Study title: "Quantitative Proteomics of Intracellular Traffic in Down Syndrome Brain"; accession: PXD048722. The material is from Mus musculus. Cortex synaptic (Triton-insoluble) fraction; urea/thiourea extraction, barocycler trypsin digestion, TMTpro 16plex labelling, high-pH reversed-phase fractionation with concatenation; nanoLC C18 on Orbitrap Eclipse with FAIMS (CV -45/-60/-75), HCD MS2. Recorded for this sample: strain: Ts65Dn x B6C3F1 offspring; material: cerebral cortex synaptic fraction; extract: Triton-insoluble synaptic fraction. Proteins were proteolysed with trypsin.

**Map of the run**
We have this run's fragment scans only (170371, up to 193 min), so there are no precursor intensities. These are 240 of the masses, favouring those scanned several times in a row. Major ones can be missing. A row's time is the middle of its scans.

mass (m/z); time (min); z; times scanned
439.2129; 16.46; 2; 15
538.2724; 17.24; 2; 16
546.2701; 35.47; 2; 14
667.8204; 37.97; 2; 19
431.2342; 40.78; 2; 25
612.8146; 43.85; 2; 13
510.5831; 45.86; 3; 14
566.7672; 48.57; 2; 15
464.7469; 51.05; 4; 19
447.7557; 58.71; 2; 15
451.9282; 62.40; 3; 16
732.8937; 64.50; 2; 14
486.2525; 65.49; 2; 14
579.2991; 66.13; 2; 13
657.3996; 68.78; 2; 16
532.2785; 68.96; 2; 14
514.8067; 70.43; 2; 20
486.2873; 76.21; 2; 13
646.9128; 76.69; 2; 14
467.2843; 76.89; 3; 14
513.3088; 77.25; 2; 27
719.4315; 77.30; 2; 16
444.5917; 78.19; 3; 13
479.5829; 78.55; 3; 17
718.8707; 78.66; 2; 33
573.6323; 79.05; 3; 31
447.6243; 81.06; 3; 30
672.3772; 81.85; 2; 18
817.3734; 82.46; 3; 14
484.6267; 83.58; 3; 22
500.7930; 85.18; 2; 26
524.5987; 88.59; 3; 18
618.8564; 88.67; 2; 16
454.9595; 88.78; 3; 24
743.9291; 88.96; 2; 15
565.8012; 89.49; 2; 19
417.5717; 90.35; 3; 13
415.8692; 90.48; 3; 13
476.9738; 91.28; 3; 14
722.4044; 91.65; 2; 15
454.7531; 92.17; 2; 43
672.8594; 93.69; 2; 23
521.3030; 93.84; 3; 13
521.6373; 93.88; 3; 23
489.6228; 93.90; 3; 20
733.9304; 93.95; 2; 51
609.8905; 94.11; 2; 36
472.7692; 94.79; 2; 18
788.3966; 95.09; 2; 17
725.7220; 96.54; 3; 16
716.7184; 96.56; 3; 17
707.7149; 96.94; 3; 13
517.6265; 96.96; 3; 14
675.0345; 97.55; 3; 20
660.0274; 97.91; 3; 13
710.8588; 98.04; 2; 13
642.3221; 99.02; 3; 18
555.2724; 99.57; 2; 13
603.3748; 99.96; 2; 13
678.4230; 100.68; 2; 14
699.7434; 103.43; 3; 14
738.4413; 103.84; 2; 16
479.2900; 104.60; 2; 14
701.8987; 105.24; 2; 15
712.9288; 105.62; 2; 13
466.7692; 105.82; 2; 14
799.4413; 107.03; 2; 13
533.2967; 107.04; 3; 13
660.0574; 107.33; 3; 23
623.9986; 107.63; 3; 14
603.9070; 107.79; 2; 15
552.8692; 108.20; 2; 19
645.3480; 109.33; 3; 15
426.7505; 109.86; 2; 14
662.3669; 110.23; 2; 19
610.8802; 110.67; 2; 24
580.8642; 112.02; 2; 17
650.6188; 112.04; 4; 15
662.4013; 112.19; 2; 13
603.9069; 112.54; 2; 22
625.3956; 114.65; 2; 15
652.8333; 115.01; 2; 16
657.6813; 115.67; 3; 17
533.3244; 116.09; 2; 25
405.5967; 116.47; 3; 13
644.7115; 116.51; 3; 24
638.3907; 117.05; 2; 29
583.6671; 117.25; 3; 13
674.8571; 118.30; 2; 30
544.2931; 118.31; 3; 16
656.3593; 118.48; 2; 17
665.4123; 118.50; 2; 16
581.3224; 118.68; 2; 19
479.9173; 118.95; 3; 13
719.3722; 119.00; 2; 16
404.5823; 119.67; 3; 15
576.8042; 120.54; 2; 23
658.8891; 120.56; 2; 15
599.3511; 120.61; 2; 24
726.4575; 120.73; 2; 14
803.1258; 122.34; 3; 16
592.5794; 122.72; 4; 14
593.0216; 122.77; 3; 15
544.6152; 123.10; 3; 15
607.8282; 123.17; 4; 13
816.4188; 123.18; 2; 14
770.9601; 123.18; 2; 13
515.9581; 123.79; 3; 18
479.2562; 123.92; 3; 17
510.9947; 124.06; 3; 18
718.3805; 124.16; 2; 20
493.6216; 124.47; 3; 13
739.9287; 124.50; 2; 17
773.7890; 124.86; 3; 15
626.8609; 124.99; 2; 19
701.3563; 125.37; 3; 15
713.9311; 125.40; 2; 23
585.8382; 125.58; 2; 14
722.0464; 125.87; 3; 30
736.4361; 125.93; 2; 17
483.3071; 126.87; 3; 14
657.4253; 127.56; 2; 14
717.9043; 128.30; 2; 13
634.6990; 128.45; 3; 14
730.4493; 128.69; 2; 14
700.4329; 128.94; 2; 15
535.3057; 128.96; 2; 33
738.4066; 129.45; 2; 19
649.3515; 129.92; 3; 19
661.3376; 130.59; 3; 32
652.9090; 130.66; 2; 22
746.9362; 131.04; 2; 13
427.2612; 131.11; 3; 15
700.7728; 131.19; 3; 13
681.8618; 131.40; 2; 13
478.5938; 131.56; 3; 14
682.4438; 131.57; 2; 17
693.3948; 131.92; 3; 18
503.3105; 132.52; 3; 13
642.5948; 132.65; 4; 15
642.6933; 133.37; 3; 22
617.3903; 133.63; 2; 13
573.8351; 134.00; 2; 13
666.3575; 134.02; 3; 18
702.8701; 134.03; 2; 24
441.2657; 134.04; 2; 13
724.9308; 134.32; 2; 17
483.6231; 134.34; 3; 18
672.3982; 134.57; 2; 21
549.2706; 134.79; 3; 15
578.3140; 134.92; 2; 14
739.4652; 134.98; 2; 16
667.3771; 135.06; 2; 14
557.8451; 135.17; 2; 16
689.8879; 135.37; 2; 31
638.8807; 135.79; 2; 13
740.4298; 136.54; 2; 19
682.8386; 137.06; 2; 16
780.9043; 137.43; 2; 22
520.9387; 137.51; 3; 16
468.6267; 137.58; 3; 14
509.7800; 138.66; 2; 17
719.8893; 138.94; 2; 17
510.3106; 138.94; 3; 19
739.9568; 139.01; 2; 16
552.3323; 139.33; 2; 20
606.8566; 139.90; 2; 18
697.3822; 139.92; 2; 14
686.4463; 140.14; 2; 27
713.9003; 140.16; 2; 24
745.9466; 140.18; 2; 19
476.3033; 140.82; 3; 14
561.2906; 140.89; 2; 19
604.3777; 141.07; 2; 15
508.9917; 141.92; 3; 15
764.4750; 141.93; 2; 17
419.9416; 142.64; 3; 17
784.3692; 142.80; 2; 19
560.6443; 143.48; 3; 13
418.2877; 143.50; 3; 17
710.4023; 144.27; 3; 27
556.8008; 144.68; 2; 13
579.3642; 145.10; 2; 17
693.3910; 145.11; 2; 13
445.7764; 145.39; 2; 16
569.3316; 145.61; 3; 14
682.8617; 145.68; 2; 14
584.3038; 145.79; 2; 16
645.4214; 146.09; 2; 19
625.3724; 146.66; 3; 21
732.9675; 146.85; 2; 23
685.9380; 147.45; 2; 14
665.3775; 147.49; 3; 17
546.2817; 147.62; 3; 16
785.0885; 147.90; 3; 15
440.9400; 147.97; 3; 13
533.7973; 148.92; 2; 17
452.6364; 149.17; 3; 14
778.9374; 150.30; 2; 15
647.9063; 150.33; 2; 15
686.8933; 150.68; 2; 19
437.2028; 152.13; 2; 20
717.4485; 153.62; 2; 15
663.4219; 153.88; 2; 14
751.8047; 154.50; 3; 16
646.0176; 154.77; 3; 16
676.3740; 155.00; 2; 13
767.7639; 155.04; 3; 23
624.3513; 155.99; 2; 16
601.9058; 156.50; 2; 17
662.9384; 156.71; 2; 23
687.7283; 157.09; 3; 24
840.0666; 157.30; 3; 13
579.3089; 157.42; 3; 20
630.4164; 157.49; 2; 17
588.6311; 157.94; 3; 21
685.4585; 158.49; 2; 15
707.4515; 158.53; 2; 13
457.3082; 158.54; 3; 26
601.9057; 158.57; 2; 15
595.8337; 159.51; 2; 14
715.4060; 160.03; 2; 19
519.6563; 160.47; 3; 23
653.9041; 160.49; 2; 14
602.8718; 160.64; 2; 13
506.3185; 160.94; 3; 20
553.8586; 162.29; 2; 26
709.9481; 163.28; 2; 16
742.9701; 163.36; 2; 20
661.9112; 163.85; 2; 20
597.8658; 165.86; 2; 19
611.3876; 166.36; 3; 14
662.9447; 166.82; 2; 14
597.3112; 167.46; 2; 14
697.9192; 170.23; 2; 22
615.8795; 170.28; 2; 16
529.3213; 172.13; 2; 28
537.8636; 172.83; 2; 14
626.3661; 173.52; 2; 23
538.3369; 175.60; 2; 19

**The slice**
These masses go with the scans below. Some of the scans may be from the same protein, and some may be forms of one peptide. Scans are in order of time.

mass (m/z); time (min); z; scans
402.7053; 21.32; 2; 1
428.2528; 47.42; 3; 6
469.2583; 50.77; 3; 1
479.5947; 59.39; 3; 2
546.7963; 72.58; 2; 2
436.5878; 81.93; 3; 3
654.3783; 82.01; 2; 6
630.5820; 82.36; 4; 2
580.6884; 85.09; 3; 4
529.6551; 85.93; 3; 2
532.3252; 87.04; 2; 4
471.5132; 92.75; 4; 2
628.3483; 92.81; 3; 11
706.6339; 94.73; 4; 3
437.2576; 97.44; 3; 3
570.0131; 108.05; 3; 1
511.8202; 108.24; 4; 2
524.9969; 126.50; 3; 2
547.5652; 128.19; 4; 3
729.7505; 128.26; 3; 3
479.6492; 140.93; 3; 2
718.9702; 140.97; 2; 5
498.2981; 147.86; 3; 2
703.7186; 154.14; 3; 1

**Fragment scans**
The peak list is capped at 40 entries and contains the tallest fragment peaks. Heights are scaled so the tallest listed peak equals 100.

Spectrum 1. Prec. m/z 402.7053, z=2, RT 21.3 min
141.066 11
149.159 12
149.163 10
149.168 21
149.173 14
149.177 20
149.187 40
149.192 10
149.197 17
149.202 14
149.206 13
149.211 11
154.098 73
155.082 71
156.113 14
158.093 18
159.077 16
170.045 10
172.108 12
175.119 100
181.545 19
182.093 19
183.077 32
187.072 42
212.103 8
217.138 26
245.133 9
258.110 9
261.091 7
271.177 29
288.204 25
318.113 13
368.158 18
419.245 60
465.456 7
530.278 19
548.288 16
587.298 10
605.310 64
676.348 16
Assigned peaks: no ion series assigned
Call: no confident match

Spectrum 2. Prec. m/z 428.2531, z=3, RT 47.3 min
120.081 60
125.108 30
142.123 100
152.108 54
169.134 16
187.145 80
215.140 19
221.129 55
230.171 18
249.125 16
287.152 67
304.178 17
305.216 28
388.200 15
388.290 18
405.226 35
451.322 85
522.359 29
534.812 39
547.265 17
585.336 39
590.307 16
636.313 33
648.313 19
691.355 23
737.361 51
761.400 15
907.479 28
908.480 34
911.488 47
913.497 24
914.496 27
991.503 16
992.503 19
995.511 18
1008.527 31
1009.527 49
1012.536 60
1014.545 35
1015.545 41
Assigned peaks: 451.322 y1 | 522.359 y2 | 534.812 y6²⁺ | 585.336 y7²⁺ | 215.140 b2 | 761.400 b6 | 187.145 a2 | 405.226 int TFR | 547.265 int FREN | 120.081 imm. F | 305.216 whole tag
Call: LTFRENAK(+304.21) (confident)
Protein: Microtubule-associated protein tau (Mapt, P10637)

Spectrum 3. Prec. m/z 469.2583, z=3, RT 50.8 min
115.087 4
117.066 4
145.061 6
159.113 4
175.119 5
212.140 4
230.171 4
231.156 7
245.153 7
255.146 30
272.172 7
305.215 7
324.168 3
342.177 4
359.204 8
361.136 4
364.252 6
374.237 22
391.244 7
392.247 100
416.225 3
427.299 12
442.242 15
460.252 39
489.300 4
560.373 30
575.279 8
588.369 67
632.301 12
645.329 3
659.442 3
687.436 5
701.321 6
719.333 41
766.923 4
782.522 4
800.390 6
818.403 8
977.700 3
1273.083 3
Assigned peaks: 175.119 y1 | 272.172 y2 | 359.204 y3 | 460.252 y4 | 575.279 y5 | 632.301 y6 | 719.333 y7 | 818.403 y8 | 392.247 b1 | 489.300 b2 | 588.369 b3 | 687.436 b4 | 255.146 y2-NH3 | 342.177 y3-NH3 | 442.242 y4-H2O | 701.321 y7-H2O | 800.390 y8-H2O | 364.252 a1 | 560.373 a3 | 659.442 a4 | 117.066 int SG-CO | 145.061 int SG | 361.136 int SGDT | 305.215 whole tag
Call: (+304.21)-SPVVSGDTSPR (confident)
Protein: Microtubule-associated protein tau (Mapt, P10637)

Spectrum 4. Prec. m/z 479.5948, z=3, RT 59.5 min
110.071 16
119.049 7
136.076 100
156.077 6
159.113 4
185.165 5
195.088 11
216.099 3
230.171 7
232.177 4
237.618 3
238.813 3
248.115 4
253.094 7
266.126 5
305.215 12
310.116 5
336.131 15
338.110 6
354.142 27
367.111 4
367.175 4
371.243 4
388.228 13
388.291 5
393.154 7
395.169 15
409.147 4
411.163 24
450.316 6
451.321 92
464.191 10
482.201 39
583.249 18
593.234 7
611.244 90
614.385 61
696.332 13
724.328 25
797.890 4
Assigned peaks: 451.321 y1 | 614.385 y2 | 354.142 b3 | 411.163 b4 | 482.201 b5 | 611.244 b6 | 724.328 b7 | 336.131 b3-H2O | 393.154 b4-H2O | 464.191 b5-H2O | 593.234 b6-H2O | 583.249 a6 | 696.332 a7 | 195.088 int HG | 253.094 int DH | 266.126 int HGA | 310.116 int DHG | 395.169 int HGAE | 110.071 imm. H | 136.076 imm. Y | 305.215 whole tag
Call: TDHGAEIVYK(+304.21) (confident)
Protein: Microtubule-associated protein tau (Mapt, P10637)

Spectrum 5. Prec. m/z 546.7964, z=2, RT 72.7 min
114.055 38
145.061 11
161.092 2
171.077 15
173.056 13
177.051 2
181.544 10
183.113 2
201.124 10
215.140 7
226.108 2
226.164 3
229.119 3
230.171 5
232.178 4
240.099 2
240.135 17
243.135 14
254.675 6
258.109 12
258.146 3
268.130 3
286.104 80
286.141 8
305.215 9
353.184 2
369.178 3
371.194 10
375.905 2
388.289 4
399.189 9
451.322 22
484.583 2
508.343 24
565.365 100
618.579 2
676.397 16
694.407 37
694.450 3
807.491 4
Assigned peaks: 451.322 y1 | 508.343 y2 | 565.365 y3 | 694.407 y4 | 807.491 y5 | 114.055 b1 | 171.077 b2 | 286.104 b3 | 399.189 b4 | 676.397 y4-H2O | 258.109 a3 | 371.194 a4 | 145.061 int GD-CO | 173.056 int GD | 201.124 int DL-CO | 215.140 int LE-CO | 229.119 int DL | 243.135 int LE | 286.141 int GDL | 305.215 whole tag
Call: (+42.01)-AGDLEGGK(+304.21) (confident)
Protein: COMM domain-containing protein 1 (Commd1, Q8K4M5)

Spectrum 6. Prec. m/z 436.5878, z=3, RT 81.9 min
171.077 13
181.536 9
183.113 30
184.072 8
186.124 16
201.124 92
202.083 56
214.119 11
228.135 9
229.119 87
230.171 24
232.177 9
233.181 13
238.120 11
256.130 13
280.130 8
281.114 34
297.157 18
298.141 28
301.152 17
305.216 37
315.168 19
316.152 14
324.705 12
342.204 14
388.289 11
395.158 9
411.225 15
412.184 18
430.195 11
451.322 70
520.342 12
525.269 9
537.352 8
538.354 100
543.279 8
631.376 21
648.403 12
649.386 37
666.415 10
Assigned peaks: 451.322 y1 | 538.354 y2 | 666.415 y3 | 229.119 b2 | 342.204 b3 | 543.279 b5 | 520.342 y2-H2O | 648.403 y3-H2O | 649.386 y3-NH3 | 324.705 y3-H2O²⁺ | 411.225 b4-H2O | 525.269 b5-H2O | 201.124 a2 | 184.072 int SN-H2O | 186.124 int NV-CO | 202.083 int SN | 214.119 int NV | 228.135 int VQ | 297.157 int LSN-H2O | 298.141 int DLS-H2O | 301.152 int SNV | 315.168 int LSN | 316.152 int DLS | 430.195 int DLSN | 305.216 whole tag
Call: LDLSNVQSK(+304.21) (confident)
Protein: Microtubule-associated protein tau (Mapt, P10637)

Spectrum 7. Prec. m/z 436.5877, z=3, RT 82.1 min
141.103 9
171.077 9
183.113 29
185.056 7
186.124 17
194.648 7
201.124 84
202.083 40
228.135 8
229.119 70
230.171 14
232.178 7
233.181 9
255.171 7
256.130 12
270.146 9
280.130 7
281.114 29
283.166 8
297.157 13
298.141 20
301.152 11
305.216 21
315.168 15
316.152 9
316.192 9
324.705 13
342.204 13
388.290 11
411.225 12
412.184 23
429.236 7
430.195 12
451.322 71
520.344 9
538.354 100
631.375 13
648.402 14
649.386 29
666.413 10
Same precursor as scan 6 and at about the same time. The peaks in common include scan 6's b2, b3, y1, y2 and y3.
Assigned peaks: 451.322 y1 | 538.354 y2 | 666.413 y3 | 229.119 b2 | 342.204 b3 | 429.236 b4 | 520.344 y2-H2O | 648.402 y3-H2O | 649.386 y3-NH3 | 324.705 y3-H2O²⁺ | 411.225 b4-H2O | 201.124 a2 | 202.083 int SN | 228.135 int VQ | 297.157 int LSN-H2O | 298.141 int DLS-H2O | 301.152 int SNV | 315.168 int LSN | 316.152 int DLS | 430.195 int DLSN | 305.216 whole tag
Call: LDLSNVQSK(+304.21) (confident)
Protein: Microtubule-associated protein tau (Mapt, P10637)

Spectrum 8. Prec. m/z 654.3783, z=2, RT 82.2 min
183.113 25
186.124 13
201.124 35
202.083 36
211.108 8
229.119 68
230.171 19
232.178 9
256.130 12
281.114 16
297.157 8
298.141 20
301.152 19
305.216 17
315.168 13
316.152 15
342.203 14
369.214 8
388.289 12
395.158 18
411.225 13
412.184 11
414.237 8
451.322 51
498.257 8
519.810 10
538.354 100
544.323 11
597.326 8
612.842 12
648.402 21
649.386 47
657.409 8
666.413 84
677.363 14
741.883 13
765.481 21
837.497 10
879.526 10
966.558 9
Same neutral mass as scan 6, in a different charge state and at about the same time. Shared peaks include that scan's b2, b3, y1, y2 and y3.
Assigned peaks: 451.322 y1 | 538.354 y2 | 666.413 y3 | 765.481 y4 | 879.526 y5 | 966.558 y6 | 229.119 b2 | 342.203 b3 | 648.402 y3-H2O | 649.386 y3-NH3 | 211.108 b2-H2O | 411.225 b4-H2O | 201.124 a2 | 202.083 int SN | 297.157 int LSN-H2O | 298.141 int DLS-H2O | 301.152 int SNV | 315.168 int LSN | 316.152 int DLS | 414.237 int LSNV | 305.216 whole tag
Call: LDLSNVQSK(+304.21) (confident)
Protein: Microtubule-associated protein tau (Mapt, P10637)

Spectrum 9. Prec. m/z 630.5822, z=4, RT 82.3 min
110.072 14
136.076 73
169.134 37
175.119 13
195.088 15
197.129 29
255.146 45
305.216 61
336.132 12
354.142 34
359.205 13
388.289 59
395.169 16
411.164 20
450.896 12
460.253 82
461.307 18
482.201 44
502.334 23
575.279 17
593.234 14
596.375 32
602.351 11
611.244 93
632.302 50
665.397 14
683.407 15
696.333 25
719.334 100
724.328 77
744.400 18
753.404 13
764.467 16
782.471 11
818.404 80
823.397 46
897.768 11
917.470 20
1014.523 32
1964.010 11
Relative to scan 4, the neutral mass is about 1082.54 Da heavier. The peaks in common include that scan's b3, b4, b5, b6 and b7.
Assigned peaks: 175.119 y1 | 359.205 y3 | 460.253 y4 | 575.279 y5 | 632.302 y6 | 719.334 y7 | 818.404 y8 | 917.470 y9 | 1014.523 y10 | 354.142 b3 | 411.164 b4 | 482.201 b5 | 611.244 b6 | 724.328 b7 | 823.397 b8 | 753.404 b11²⁺ | 255.146 y2-NH3 | 336.132 b3-H2O | 593.234 b6-H2O | 744.400 b11-H2O²⁺ | 696.333 a7 | 169.134 int PV-CO | 195.088 int HG | 197.129 int PV | 395.169 int HGAE | 596.375 int YK(+304.21) | 665.397 int YK(+304.21)S-H2O | 683.407 int YK(+304.21)S | 782.471 int VYK(+304.21)S | 110.072 imm. H | 136.076 imm. Y | 305.216 whole tag
Call: TDHGAEIVYK(+304.21)SPVVSGDTSPR (confident)
Protein: Microtubule-associated protein tau (Mapt, P10637)

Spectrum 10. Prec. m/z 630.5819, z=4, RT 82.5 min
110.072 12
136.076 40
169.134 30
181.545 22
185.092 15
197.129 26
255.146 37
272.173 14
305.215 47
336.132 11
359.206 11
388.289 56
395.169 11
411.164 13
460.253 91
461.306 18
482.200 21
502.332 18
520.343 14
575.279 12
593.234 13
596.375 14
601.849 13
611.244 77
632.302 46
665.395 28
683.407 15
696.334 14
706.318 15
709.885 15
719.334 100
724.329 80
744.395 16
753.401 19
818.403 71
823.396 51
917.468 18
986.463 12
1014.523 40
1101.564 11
The same precursor as scan 9 and at about the same time. Recurring here: scan 9's y3, y4, y5, y6, y7, y8, y9 and y10.
Assigned peaks: 272.173 y2 | 359.206 y3 | 460.253 y4 | 575.279 y5 | 632.302 y6 | 719.334 y7 | 818.403 y8 | 917.468 y9 | 1014.523 y10 | 1101.564 y11 | 411.164 b4 | 482.200 b5 | 611.244 b6 | 724.329 b7 | 823.396 b8 | 986.463 b9 | 709.885 b10²⁺ | 753.401 b11²⁺ | 255.146 y2-NH3 | 336.132 b3-H2O | 593.234 b6-H2O | 706.318 b7-H2O | 744.395 b11-H2O²⁺ | 696.334 a7 | 169.134 int PV-CO | 185.092 int SP | 197.129 int PV | 395.169 int HGAE | 502.332 int K(+304.21)S-H2O | 520.343 int K(+304.21)S | 596.375 int YK(+304.21) | 665.395 int YK(+304.21)S-H2O | 683.407 int YK(+304.21)S | 110.072 imm. H | 136.076 imm. Y | 305.215 whole tag
Call: TDHGAEIVYK(+304.21)SPVVSGDTSPR (confident)
Protein: Microtubule-associated protein tau (Mapt, P10637)

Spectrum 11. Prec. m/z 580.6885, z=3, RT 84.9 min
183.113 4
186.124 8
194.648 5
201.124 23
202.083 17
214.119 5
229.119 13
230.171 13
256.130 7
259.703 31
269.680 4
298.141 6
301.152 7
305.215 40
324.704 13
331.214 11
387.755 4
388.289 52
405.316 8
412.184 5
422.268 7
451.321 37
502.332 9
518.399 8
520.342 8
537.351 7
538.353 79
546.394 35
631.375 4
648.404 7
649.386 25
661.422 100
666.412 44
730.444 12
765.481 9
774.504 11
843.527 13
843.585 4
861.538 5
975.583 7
Against scan 8, this peptide measures about 432.30 Da heavier. The peaks in common include scan 8's y1, y2, y3 and y4. Shifted by that mass: scan 8's b2 to 661.422 (b3 here), b3 to 774.504 (b4 here).
Assigned peaks: 451.321 y1 | 538.353 y2 | 269.680 y2²⁺ | 666.412 y3 | 765.481 y4 | 546.394 b2 | 661.422 b3 | 331.214 b3²⁺ | 774.504 b4 | 387.755 b4²⁺ | 861.538 b5 | 975.583 b6 | 520.342 y2-H2O | 648.404 y3-H2O | 649.386 y3-NH3 | 324.704 y3-H2O²⁺ | 843.527 b5-H2O | 422.268 b5-H2O²⁺ | 405.316 a1 | 518.399 a2 | 183.113 int LS-H2O | 186.124 int NV-CO | 201.124 int LS | 202.083 int SN | 214.119 int NV | 229.119 int LD | 301.152 int SNV | 305.215 whole tag
Call: K(+304.21)LDLSNVQSK(+304.21) (confident)
Protein: Microtubule-associated protein tau (Mapt, P10637)

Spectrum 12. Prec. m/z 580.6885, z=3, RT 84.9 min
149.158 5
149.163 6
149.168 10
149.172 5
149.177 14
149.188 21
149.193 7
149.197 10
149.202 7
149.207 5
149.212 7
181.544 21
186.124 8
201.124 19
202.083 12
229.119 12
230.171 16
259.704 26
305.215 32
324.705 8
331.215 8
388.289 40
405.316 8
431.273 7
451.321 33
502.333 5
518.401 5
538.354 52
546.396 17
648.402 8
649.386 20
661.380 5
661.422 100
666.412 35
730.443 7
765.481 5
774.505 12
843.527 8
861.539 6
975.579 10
The same precursor as scan 11 and at about the same time. Shared peaks include that scan's b3²⁺, b4, b5, b6, y1, y2, y3 and y4.
Assigned peaks: 451.321 y1 | 538.354 y2 | 666.412 y3 | 765.481 y4 | 546.396 b2 | 661.422 b3 | 331.215 b3²⁺ | 774.505 b4 | 861.539 b5 | 431.273 b5²⁺ | 975.579 b6 | 648.402 y3-H2O | 649.386 y3-NH3 | 324.705 y3-H2O²⁺ | 843.527 b5-H2O | 405.316 a1 | 518.401 a2 | 201.124 int LS | 202.083 int SN | 229.119 int LD | 305.215 whole tag
Call: K(+304.21)LDLSNVQSK(+304.21) (probable)
Protein: Microtubule-associated protein tau (Mapt, P10637)

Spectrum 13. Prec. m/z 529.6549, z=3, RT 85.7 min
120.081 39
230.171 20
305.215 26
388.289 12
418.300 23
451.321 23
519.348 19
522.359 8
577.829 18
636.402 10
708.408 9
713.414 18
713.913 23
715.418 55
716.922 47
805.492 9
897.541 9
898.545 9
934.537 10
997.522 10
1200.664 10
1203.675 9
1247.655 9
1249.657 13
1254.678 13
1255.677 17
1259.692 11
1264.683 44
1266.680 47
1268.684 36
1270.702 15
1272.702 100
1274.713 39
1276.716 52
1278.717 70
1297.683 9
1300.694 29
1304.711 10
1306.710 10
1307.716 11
Relative to scan 2, the neutral mass is about 304.21 Da heavier. Recurring here: that scan's y1 and y2. Shifted by that mass: that scan's b2 to 519.348.
Assigned peaks: 451.321 y1 | 522.359 y2 | 636.402 y3 | 418.300 b1 | 519.348 b2 | 805.492 b4-NH3 | 934.537 b5-NH3 | 120.081 imm. F | 305.215 whole tag
Call: (+304.21)-LTFRENAK(+304.21) (probable)
Protein: Microtubule-associated protein tau (Mapt, P10637)

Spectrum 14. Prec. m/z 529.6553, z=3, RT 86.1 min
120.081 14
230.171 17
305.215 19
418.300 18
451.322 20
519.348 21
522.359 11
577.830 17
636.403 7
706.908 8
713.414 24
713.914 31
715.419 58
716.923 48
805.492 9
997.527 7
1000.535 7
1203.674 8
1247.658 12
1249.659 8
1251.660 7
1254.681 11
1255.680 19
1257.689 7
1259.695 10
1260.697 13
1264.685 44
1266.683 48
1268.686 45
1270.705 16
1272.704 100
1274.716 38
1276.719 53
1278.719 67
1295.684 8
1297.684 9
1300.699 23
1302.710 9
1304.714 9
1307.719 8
Same precursor as scan 13 and at about the same time. Shared peaks include that scan's b1, b2, y1, y2 and y3.
Assigned peaks: 451.322 y1 | 522.359 y2 | 636.403 y3 | 418.300 b1 | 519.348 b2 | 805.492 b4-NH3 | 120.081 imm. F | 305.215 whole tag
Call: (+304.21)-LTFRENAK(+304.21) (probable)
Protein: Microtubule-associated protein tau (Mapt, P10637)

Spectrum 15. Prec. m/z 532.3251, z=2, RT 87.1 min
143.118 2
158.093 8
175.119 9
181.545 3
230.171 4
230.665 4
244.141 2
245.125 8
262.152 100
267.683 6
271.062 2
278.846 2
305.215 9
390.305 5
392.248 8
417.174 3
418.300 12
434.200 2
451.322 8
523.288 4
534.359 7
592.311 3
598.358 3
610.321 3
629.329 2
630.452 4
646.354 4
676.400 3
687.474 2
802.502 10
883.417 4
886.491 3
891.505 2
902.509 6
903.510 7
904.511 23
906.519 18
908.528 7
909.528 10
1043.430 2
Assigned peaks: 175.119 y1 | 262.152 y2 | 434.200 y4 | 646.354 y6 | 418.300 b1 | 630.452 b3 | 687.474 b4 | 802.502 b5 | 158.093 y1-NH3 | 244.141 y2-H2O | 245.125 y2-NH3 | 417.174 y4-NH3 | 629.329 y6-NH3 | 390.305 a1 | 305.215 whole tag
Call: (+304.21)-ILVGDSR (probable)
Protein: WD repeat and FYVE domain-containing protein 3 (Wdfy3, Q6VNB8)

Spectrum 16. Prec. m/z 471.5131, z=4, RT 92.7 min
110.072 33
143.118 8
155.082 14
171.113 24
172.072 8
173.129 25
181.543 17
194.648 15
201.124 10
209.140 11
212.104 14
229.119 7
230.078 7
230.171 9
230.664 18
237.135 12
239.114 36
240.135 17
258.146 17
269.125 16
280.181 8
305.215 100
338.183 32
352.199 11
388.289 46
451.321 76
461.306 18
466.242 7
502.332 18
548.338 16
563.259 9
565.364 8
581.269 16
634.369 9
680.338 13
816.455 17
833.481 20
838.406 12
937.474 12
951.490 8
Assigned peaks: 451.321 y1 | 565.364 y2 | 833.481 y6 | 171.113 b2 | 258.146 b3 | 951.490 b9 | 548.338 y2-NH3 | 816.455 y6-NH3 | 240.135 b3-H2O | 143.118 a2 | 172.072 int GGG | 212.104 int PGG | 269.125 int PGGG | 338.183 int THV | 352.199 int ITH | 466.242 int NITH | 110.072 imm. H | 305.215 whole tag
Call: IGSLDNITHVPGGGNK(+304.21) (probable)
Protein: Microtubule-associated protein tau (Mapt, P10637)

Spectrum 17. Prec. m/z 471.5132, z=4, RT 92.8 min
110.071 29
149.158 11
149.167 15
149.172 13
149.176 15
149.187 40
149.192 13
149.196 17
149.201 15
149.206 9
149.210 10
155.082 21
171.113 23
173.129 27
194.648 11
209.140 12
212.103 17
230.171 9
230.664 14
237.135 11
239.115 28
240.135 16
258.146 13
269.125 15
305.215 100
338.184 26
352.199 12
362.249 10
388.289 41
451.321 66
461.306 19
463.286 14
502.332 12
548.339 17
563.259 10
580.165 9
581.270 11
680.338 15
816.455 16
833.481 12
The same precursor as scan 16 and at about the same time. Shared peaks include that scan's b2, b3, y1 and y6.
Assigned peaks: 451.321 y1 | 833.481 y6 | 171.113 b2 | 258.146 b3 | 548.339 y2-NH3 | 816.455 y6-NH3 | 240.135 b3-H2O | 212.103 int PGG | 269.125 int PGGG | 338.184 int THV | 352.199 int ITH | 110.071 imm. H | 305.215 whole tag
Call: IGSLDNITHVPGGGNK(+304.21) (likely)
Protein: Microtubule-associated protein tau (Mapt, P10637), if the peptide is right

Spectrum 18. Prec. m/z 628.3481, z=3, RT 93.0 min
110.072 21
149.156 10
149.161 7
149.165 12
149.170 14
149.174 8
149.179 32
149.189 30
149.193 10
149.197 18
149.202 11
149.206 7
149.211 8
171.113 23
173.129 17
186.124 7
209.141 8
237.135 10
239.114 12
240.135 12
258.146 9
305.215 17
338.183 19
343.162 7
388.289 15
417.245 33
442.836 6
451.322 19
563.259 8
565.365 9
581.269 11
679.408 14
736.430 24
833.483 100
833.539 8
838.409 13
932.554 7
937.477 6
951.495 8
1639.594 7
Same neutral mass as scan 16, in a different charge state and at about the same time. Recurring here: that scan's b2, b3, b9, y1, y2 and y6.
Assigned peaks: 451.322 y1 | 565.365 y2 | 679.408 y4 | 736.430 y5 | 833.483 y6 | 417.245 y6²⁺ | 932.554 y7 | 171.113 b2 | 258.146 b3 | 951.495 b9 | 240.135 b3-H2O | 209.141 int HV-CO | 237.135 int HV | 239.114 int TH | 338.183 int THV | 343.162 int LDN | 110.072 imm. H | 305.215 whole tag
Call: IGSLDNITHVPGGGNK(+304.21) (confident)
Protein: Microtubule-associated protein tau (Mapt, P10637)

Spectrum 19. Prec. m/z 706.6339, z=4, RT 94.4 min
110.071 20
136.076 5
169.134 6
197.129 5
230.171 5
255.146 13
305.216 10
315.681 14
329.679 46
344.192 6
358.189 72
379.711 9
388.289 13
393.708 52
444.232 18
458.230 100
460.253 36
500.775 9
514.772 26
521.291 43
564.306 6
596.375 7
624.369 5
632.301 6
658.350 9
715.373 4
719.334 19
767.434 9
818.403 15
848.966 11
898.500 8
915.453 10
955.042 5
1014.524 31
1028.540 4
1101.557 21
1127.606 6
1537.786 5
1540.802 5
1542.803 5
Against scan 9, the neutral mass is about 304.21 Da heavier. Shared peaks include that scan's y4, y6, y7, y8 and y10. Shifted by that mass: scan 9's b3 to 658.350, b4 to 715.373, b6 to 915.453, b7 to 1028.540, b8 to 1127.606.
Assigned peaks: 460.253 y4 | 632.301 y6 | 719.334 y7 | 818.403 y8 | 1014.524 y10 | 1101.557 y11 | 767.434 y12²⁺ | 848.966 y13²⁺ | 898.500 y14²⁺ | 955.042 y15²⁺ | 521.291 b2 | 658.350 b3 | 329.679 b3²⁺ | 715.373 b4 | 358.189 b4²⁺ | 393.708 b5²⁺ | 915.453 b6 | 458.230 b6²⁺ | 1028.540 b7 | 514.772 b7²⁺ | 1127.606 b8 | 564.306 b8²⁺ | 255.146 y2-NH3 | 169.134 int PV-CO | 197.129 int PV | 596.375 int YK(+304.21) | 110.071 imm. H | 136.076 imm. Y | 305.216 whole tag
Call: (+304.21)-TDHGAEIVYK(+304.21)SPVVSGDTSPR (confident)
Protein: Microtubule-associated protein tau (Mapt, P10637)

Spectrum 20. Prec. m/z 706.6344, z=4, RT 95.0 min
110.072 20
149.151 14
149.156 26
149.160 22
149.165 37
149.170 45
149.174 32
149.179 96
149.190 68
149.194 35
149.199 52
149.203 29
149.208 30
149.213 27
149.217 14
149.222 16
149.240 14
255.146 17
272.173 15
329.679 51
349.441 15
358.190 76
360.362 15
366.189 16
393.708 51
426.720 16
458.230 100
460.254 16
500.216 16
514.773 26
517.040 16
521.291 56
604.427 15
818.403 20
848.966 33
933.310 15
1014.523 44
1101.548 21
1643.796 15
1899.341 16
Same precursor as scan 19. Shared peaks include that scan's b5²⁺, b6²⁺, b7²⁺, y4, y8, y10, y11 and y13²⁺.
Assigned peaks: 272.173 y2 | 460.254 y4 | 818.403 y8 | 1014.523 y10 | 1101.548 y11 | 848.966 y13²⁺ | 521.291 b2 | 329.679 b3²⁺ | 358.190 b4²⁺ | 393.708 b5²⁺ | 458.230 b6²⁺ | 514.773 b7²⁺ | 255.146 y2-NH3 | 110.072 imm. H
Call: (+304.21)-TDHGAEIVYK(+304.21)SPVVSGDTSPR (confident)
Protein: Microtubule-associated protein tau (Mapt, P10637)

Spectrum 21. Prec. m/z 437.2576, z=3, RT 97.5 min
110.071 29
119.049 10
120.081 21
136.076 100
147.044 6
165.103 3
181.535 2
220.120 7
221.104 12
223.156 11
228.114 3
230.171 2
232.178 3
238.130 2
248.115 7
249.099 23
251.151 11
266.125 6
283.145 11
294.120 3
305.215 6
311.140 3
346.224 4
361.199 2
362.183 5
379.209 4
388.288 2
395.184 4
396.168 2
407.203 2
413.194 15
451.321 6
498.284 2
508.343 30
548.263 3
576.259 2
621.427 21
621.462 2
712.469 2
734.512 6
Assigned peaks: 451.321 y1 | 508.343 y2 | 621.427 y3 | 734.512 y4 | 311.140 b2 | 576.259 b4 | 283.145 a2 | 548.263 a4 | 223.156 int HL-CO | 238.130 int QH-CO | 251.151 int HL | 266.125 int QH | 379.209 int QHL | 413.194 int FQH | 110.071 imm. H | 120.081 imm. F | 136.076 imm. Y | 305.215 whole tag
Call: YFQHLLGK(+304.21) (confident)
Protein: Hypoxia up-regulated protein 1 (Hyou1, Q9JKR6)

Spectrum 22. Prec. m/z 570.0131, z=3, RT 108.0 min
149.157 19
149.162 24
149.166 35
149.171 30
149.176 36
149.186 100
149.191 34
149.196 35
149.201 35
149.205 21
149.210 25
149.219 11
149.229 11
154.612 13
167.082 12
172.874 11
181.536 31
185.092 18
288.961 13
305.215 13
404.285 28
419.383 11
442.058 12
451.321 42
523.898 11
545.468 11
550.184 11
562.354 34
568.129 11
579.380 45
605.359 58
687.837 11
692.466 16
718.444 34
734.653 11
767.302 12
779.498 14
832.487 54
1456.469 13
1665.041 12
Assigned peaks: 451.321 y1 | 579.380 y2 | 692.466 y3 | 779.498 y4 | 404.285 b1 | 605.359 b4 | 718.444 b5 | 832.487 b6 | 562.354 y2-NH3 | 305.215 whole tag
Call: (+304.21)-VGSGLNPSIQK(+304.21) (confident)
Protein: Isoform 2 of Serine/threonine-protein phosphatase PP1-gamma catalytic subunit (Ppp1cc, P63087-2) (or a close relative)

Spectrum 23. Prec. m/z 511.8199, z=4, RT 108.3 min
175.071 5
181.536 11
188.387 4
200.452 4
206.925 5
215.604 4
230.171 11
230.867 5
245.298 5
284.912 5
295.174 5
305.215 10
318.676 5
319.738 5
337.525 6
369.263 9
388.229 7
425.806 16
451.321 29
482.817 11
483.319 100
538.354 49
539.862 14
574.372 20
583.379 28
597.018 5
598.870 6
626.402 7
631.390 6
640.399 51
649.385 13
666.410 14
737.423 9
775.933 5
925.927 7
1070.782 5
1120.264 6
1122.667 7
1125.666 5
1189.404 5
Relative to scan 11, this peptide measures about 304.21 Da heavier. The peaks in common include that scan's y1, y2 and y3. Shifted by that mass, divided by the ion's charge: scan 11's b3²⁺ to 483.319, b4²⁺ to 539.862.
Assigned peaks: 451.321 y1 | 538.354 y2 | 666.410 y3 | 369.263 b1²⁺ | 425.806 b2²⁺ | 483.319 b3²⁺ | 539.862 b4²⁺ | 583.379 b5²⁺ | 640.399 b6²⁺ | 649.385 y3-NH3 | 574.372 b5-H2O²⁺ | 631.390 b6-H2O²⁺ | 305.215 whole tag
Call: (+304.21)-K(+304.21)LDLSNVQSK(+304.21) (confident)
Protein: Microtubule-associated protein tau (Mapt, P10637)

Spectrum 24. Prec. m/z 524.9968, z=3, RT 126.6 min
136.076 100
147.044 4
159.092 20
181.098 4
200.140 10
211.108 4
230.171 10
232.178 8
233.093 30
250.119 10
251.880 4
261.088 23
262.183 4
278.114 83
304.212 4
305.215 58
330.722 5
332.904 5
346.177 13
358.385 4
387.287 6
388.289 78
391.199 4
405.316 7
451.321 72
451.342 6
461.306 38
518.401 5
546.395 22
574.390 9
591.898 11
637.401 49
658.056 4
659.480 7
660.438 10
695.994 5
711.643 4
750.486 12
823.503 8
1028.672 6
Assigned peaks: 451.321 y1 | 637.401 y2 | 750.486 y3 | 591.898 y4²⁺ | 278.114 b2 | 391.199 b3 | 823.503 b4 | 261.088 b2-NH3 | 250.119 a2 | 518.401 int IK(+304.21)-CO | 546.395 int IK(+304.21) | 659.480 int IK(+304.21)L | 660.438 int NIK(+304.21) | 136.076 imm. Y | 159.092 imm. W | 305.215 whole tag
Call: YNIK(+304.21)LWK(+304.21) (confident)
Protein: Isoform 2 of Serine/threonine-protein phosphatase PP1-gamma catalytic subunit (Ppp1cc, P63087-2) (or a close relative)

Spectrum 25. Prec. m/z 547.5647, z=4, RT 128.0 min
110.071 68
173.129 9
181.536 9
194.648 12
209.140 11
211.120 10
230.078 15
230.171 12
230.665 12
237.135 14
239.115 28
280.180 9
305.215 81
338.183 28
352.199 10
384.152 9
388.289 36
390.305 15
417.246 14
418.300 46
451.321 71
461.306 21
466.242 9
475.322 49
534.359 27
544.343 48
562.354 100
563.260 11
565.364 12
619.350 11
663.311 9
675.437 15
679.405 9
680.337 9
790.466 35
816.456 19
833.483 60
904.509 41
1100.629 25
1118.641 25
Compared with scan 16, the neutral mass is about 304.21 Da heavier. Recurring here: that scan's y1, y2 and y6. Shifted by that mass: scan 16's b2 to 475.322, b3 to 562.354.
Assigned peaks: 451.321 y1 | 565.364 y2 | 679.405 y4 | 833.483 y6 | 417.246 y6²⁺ | 418.300 b1 | 475.322 b2 | 562.354 b3 | 675.437 b4 | 790.466 b5 | 904.509 b6 | 1118.641 b8 | 816.456 y6-NH3 | 544.343 b3-H2O | 1100.629 b8-H2O | 619.350 b9-H2O²⁺ | 390.305 a1 | 534.359 a3 | 209.140 int HV-CO | 211.120 int TH-CO | 230.078 int DN | 237.135 int HV | 239.115 int TH | 338.183 int THV | 352.199 int ITH | 466.242 int NITH | 110.071 imm. H | 305.215 whole tag
Call: (+304.21)-IGSLDNITHVPGGGNK(+304.21) (confident)
Protein: Microtubule-associated protein tau (Mapt, P10637)

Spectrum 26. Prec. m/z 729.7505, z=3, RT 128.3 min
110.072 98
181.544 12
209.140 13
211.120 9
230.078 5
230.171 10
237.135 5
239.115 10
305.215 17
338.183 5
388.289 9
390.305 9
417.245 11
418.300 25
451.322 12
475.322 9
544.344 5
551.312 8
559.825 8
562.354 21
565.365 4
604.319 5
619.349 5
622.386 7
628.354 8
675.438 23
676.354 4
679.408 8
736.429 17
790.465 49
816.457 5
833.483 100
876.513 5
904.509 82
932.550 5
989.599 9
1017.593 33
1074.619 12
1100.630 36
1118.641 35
Same neutral mass as scan 25, in a different charge state and at about the same time. Shared peaks include that scan's b5, b6, b8, y1, y2, y4, y6 and y6²⁺.
Assigned peaks: 451.322 y1 | 565.365 y2 | 622.386 y3 | 679.408 y4 | 736.429 y5 | 833.483 y6 | 417.245 y6²⁺ | 932.550 y7 | 418.300 b1 | 475.322 b2 | 562.354 b3 | 675.438 b4 | 790.465 b5 | 904.509 b6 | 1017.593 b7 | 1118.641 b8 | 628.354 b9²⁺ | 816.457 y6-NH3 | 544.344 b3-H2O | 1100.630 b8-H2O | 619.349 b9-H2O²⁺ | 390.305 a1 | 876.513 a6 | 989.599 a7 | 209.140 int HV-CO | 211.120 int TH-CO | 230.078 int DN | 237.135 int HV | 239.115 int TH | 338.183 int THV | 110.072 imm. H | 305.215 whole tag
Call: (+304.21)-IGSLDNITHVPGGGNK(+304.21) (confident)
Protein: Microtubule-associated protein tau (Mapt, P10637)

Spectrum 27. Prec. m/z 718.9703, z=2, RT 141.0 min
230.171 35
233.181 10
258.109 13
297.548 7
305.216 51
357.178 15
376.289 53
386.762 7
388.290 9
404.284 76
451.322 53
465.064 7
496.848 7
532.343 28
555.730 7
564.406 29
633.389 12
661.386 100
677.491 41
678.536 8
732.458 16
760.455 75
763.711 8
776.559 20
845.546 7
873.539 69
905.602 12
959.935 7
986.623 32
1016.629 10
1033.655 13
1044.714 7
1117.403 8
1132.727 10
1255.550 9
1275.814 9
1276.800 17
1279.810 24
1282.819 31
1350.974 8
Assigned peaks: 451.322 y1 | 564.406 y2 | 677.491 y3 | 776.559 y4 | 905.602 y5 | 1033.655 y6 | 404.284 b1 | 532.343 b2 | 661.386 b3 | 760.455 b4 | 873.539 b5 | 986.623 b6 | 1016.629 y6-NH3 | 376.289 a1 | 633.389 a3 | 732.458 a4 | 845.546 a5 | 258.109 int QE | 357.178 int QEV | 305.216 whole tag
Call: (+304.21)-VQEVLLK(+304.21) (confident)
Protein: Hypoxia up-regulated protein 1 (Hyou1, Q9JKR6)

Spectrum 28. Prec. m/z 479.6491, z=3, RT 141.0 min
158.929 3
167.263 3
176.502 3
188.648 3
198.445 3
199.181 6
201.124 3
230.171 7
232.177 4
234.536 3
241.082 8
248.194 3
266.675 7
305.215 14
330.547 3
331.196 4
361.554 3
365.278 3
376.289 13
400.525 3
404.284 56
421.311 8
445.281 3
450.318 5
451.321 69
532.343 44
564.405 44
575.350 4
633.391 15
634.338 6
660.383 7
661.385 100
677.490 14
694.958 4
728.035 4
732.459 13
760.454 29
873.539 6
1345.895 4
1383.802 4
The same neutral mass as scan 27, in a different charge state and at about the same time. Shared peaks include scan 27's b1, b2, b3, b4, b5, y1, y2 and y3.
Assigned peaks: 451.321 y1 | 564.405 y2 | 677.490 y3 | 404.284 b1 | 532.343 b2 | 661.385 b3 | 760.454 b4 | 873.539 b5 | 376.289 a1 | 633.391 a3 | 732.459 a4 | 305.215 whole tag
Call: (+304.21)-VQEVLLK(+304.21) (confident)
Protein: Hypoxia up-regulated protein 1 (Hyou1, Q9JKR6)

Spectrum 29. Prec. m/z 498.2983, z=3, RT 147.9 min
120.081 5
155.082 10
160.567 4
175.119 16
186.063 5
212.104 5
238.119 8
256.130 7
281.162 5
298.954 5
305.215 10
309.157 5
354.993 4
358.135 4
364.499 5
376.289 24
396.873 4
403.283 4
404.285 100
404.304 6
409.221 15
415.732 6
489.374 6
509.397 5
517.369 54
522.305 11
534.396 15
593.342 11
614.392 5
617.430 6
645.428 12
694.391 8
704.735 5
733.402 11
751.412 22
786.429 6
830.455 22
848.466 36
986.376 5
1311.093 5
Assigned peaks: 175.119 y1 | 409.221 y3 | 522.305 y4 | 593.342 y5 | 694.391 y6 | 751.412 y7 | 848.466 y8 | 404.285 b1 | 517.369 b2 | 645.428 b3 | 733.402 y7-H2O | 830.455 y8-H2O | 415.732 y8-H2O²⁺ | 376.289 a1 | 489.374 a2 | 617.430 a3 | 155.082 int PG | 238.119 int PGT-H2O | 256.130 int PGT | 120.081 imm. F | 305.215 whole tag
Call: (+304.21)-VLQPGTALFSR (confident)
Protein: Guanine nucleotide exchange factor MSS4 (Rabif, Q91X96)

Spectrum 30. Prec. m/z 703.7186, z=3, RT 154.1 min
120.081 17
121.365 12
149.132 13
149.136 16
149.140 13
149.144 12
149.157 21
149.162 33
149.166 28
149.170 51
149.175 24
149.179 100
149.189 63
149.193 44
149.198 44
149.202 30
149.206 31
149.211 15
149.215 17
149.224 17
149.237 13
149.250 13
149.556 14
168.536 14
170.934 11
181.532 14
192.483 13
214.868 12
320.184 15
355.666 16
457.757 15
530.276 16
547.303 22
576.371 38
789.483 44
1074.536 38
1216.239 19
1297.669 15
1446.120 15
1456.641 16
Assigned peaks: 547.303 y4 | 1074.536 y9 | 576.371 b3 | 789.483 b5 | 530.276 y4-NH3 | 120.081 imm. F
Call: (+304.21)-ISAVNVFPSNTQPFQR (probable)
Protein: WD repeat and FYVE domain-containing protein 3 (Wdfy3, Q6VNB8)

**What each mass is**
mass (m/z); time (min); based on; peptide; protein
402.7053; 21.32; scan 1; not assigned; -
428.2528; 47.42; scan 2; LTFRENAK(+304.21); Mapt
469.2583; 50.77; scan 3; (+304.21)-SPVVSGDTSPR; Mapt
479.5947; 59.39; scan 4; TDHGAEIVYK(+304.21); Mapt
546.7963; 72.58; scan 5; (+42.01)-AGDLEGGK(+304.21); Commd1
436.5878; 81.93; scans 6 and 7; LDLSNVQSK(+304.21); Mapt
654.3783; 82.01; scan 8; LDLSNVQSK(+304.21); Mapt
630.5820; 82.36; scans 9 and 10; TDHGAEIVYK(+304.21)SPVVSGDTSPR; Mapt
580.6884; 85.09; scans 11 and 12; K(+304.21)LDLSNVQSK(+304.21); Mapt
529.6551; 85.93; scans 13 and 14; (+304.21)-LTFRENAK(+304.21); Mapt
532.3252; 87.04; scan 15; (+304.21)-ILVGDSR; Wdfy3
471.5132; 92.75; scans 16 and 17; IGSLDNITHVPGGGNK(+304.21); Mapt
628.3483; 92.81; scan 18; IGSLDNITHVPGGGNK(+304.21); Mapt
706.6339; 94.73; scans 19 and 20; (+304.21)-TDHGAEIVYK(+304.21)SPVVSGDTSPR; Mapt
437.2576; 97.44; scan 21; YFQHLLGK(+304.21); Hyou1
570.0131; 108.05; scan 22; (+304.21)-VGSGLNPSIQK(+304.21); Ppp1cc (or a close relative)
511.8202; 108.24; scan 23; (+304.21)-K(+304.21)LDLSNVQSK(+304.21); Mapt
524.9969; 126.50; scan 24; YNIK(+304.21)LWK(+304.21); Ppp1cc (or a close relative)
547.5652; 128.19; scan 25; (+304.21)-IGSLDNITHVPGGGNK(+304.21); Mapt
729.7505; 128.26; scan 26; (+304.21)-IGSLDNITHVPGGGNK(+304.21); Mapt
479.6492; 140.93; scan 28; (+304.21)-VQEVLLK(+304.21); Hyou1
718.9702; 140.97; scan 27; (+304.21)-VQEVLLK(+304.21); Hyou1
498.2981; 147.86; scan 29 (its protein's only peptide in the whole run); (+304.21)-VLQPGTALFSR; Rabif (rests on one peptide)
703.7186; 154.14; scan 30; (+304.21)-ISAVNVFPSNTQPFQR; Wdfy3

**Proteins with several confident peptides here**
- Scans 2, 3, 4, 6, 7, 8, 9, 10, 11, 12, 13, 14, 16, 18, 19, 20, 23, 25 and 26: 7 peptides of Microtubule-associated protein tau (Mapt, P10637). These scans cover residues 573-582, 646-661, 668-675 and 678-698 of its 733 residues. Scan 17 may belong here too.
- Scans 15 and 30: 2 peptides of WD repeat and FYVE domain-containing protein 3 (Wdfy3, Q6VNB8). These scans cover residues 731-746 and 3407-3413 of its 3508 residues.
- Scans 21, 27 and 28: 2 peptides of Hypoxia up-regulated protein 1 (Hyou1, Q9JKR6). These scans cover residues 99-106 and 392-398 of its 999 residues.
- Scans 22 and 24: 2 peptides of Isoform 2 of Serine/threonine-protein phosphatase PP1-gamma catalytic subunit (Ppp1cc, P63087-2). These scans cover residues 144-150 and 315-325 of its 337 residues. Each could also come from a close relative.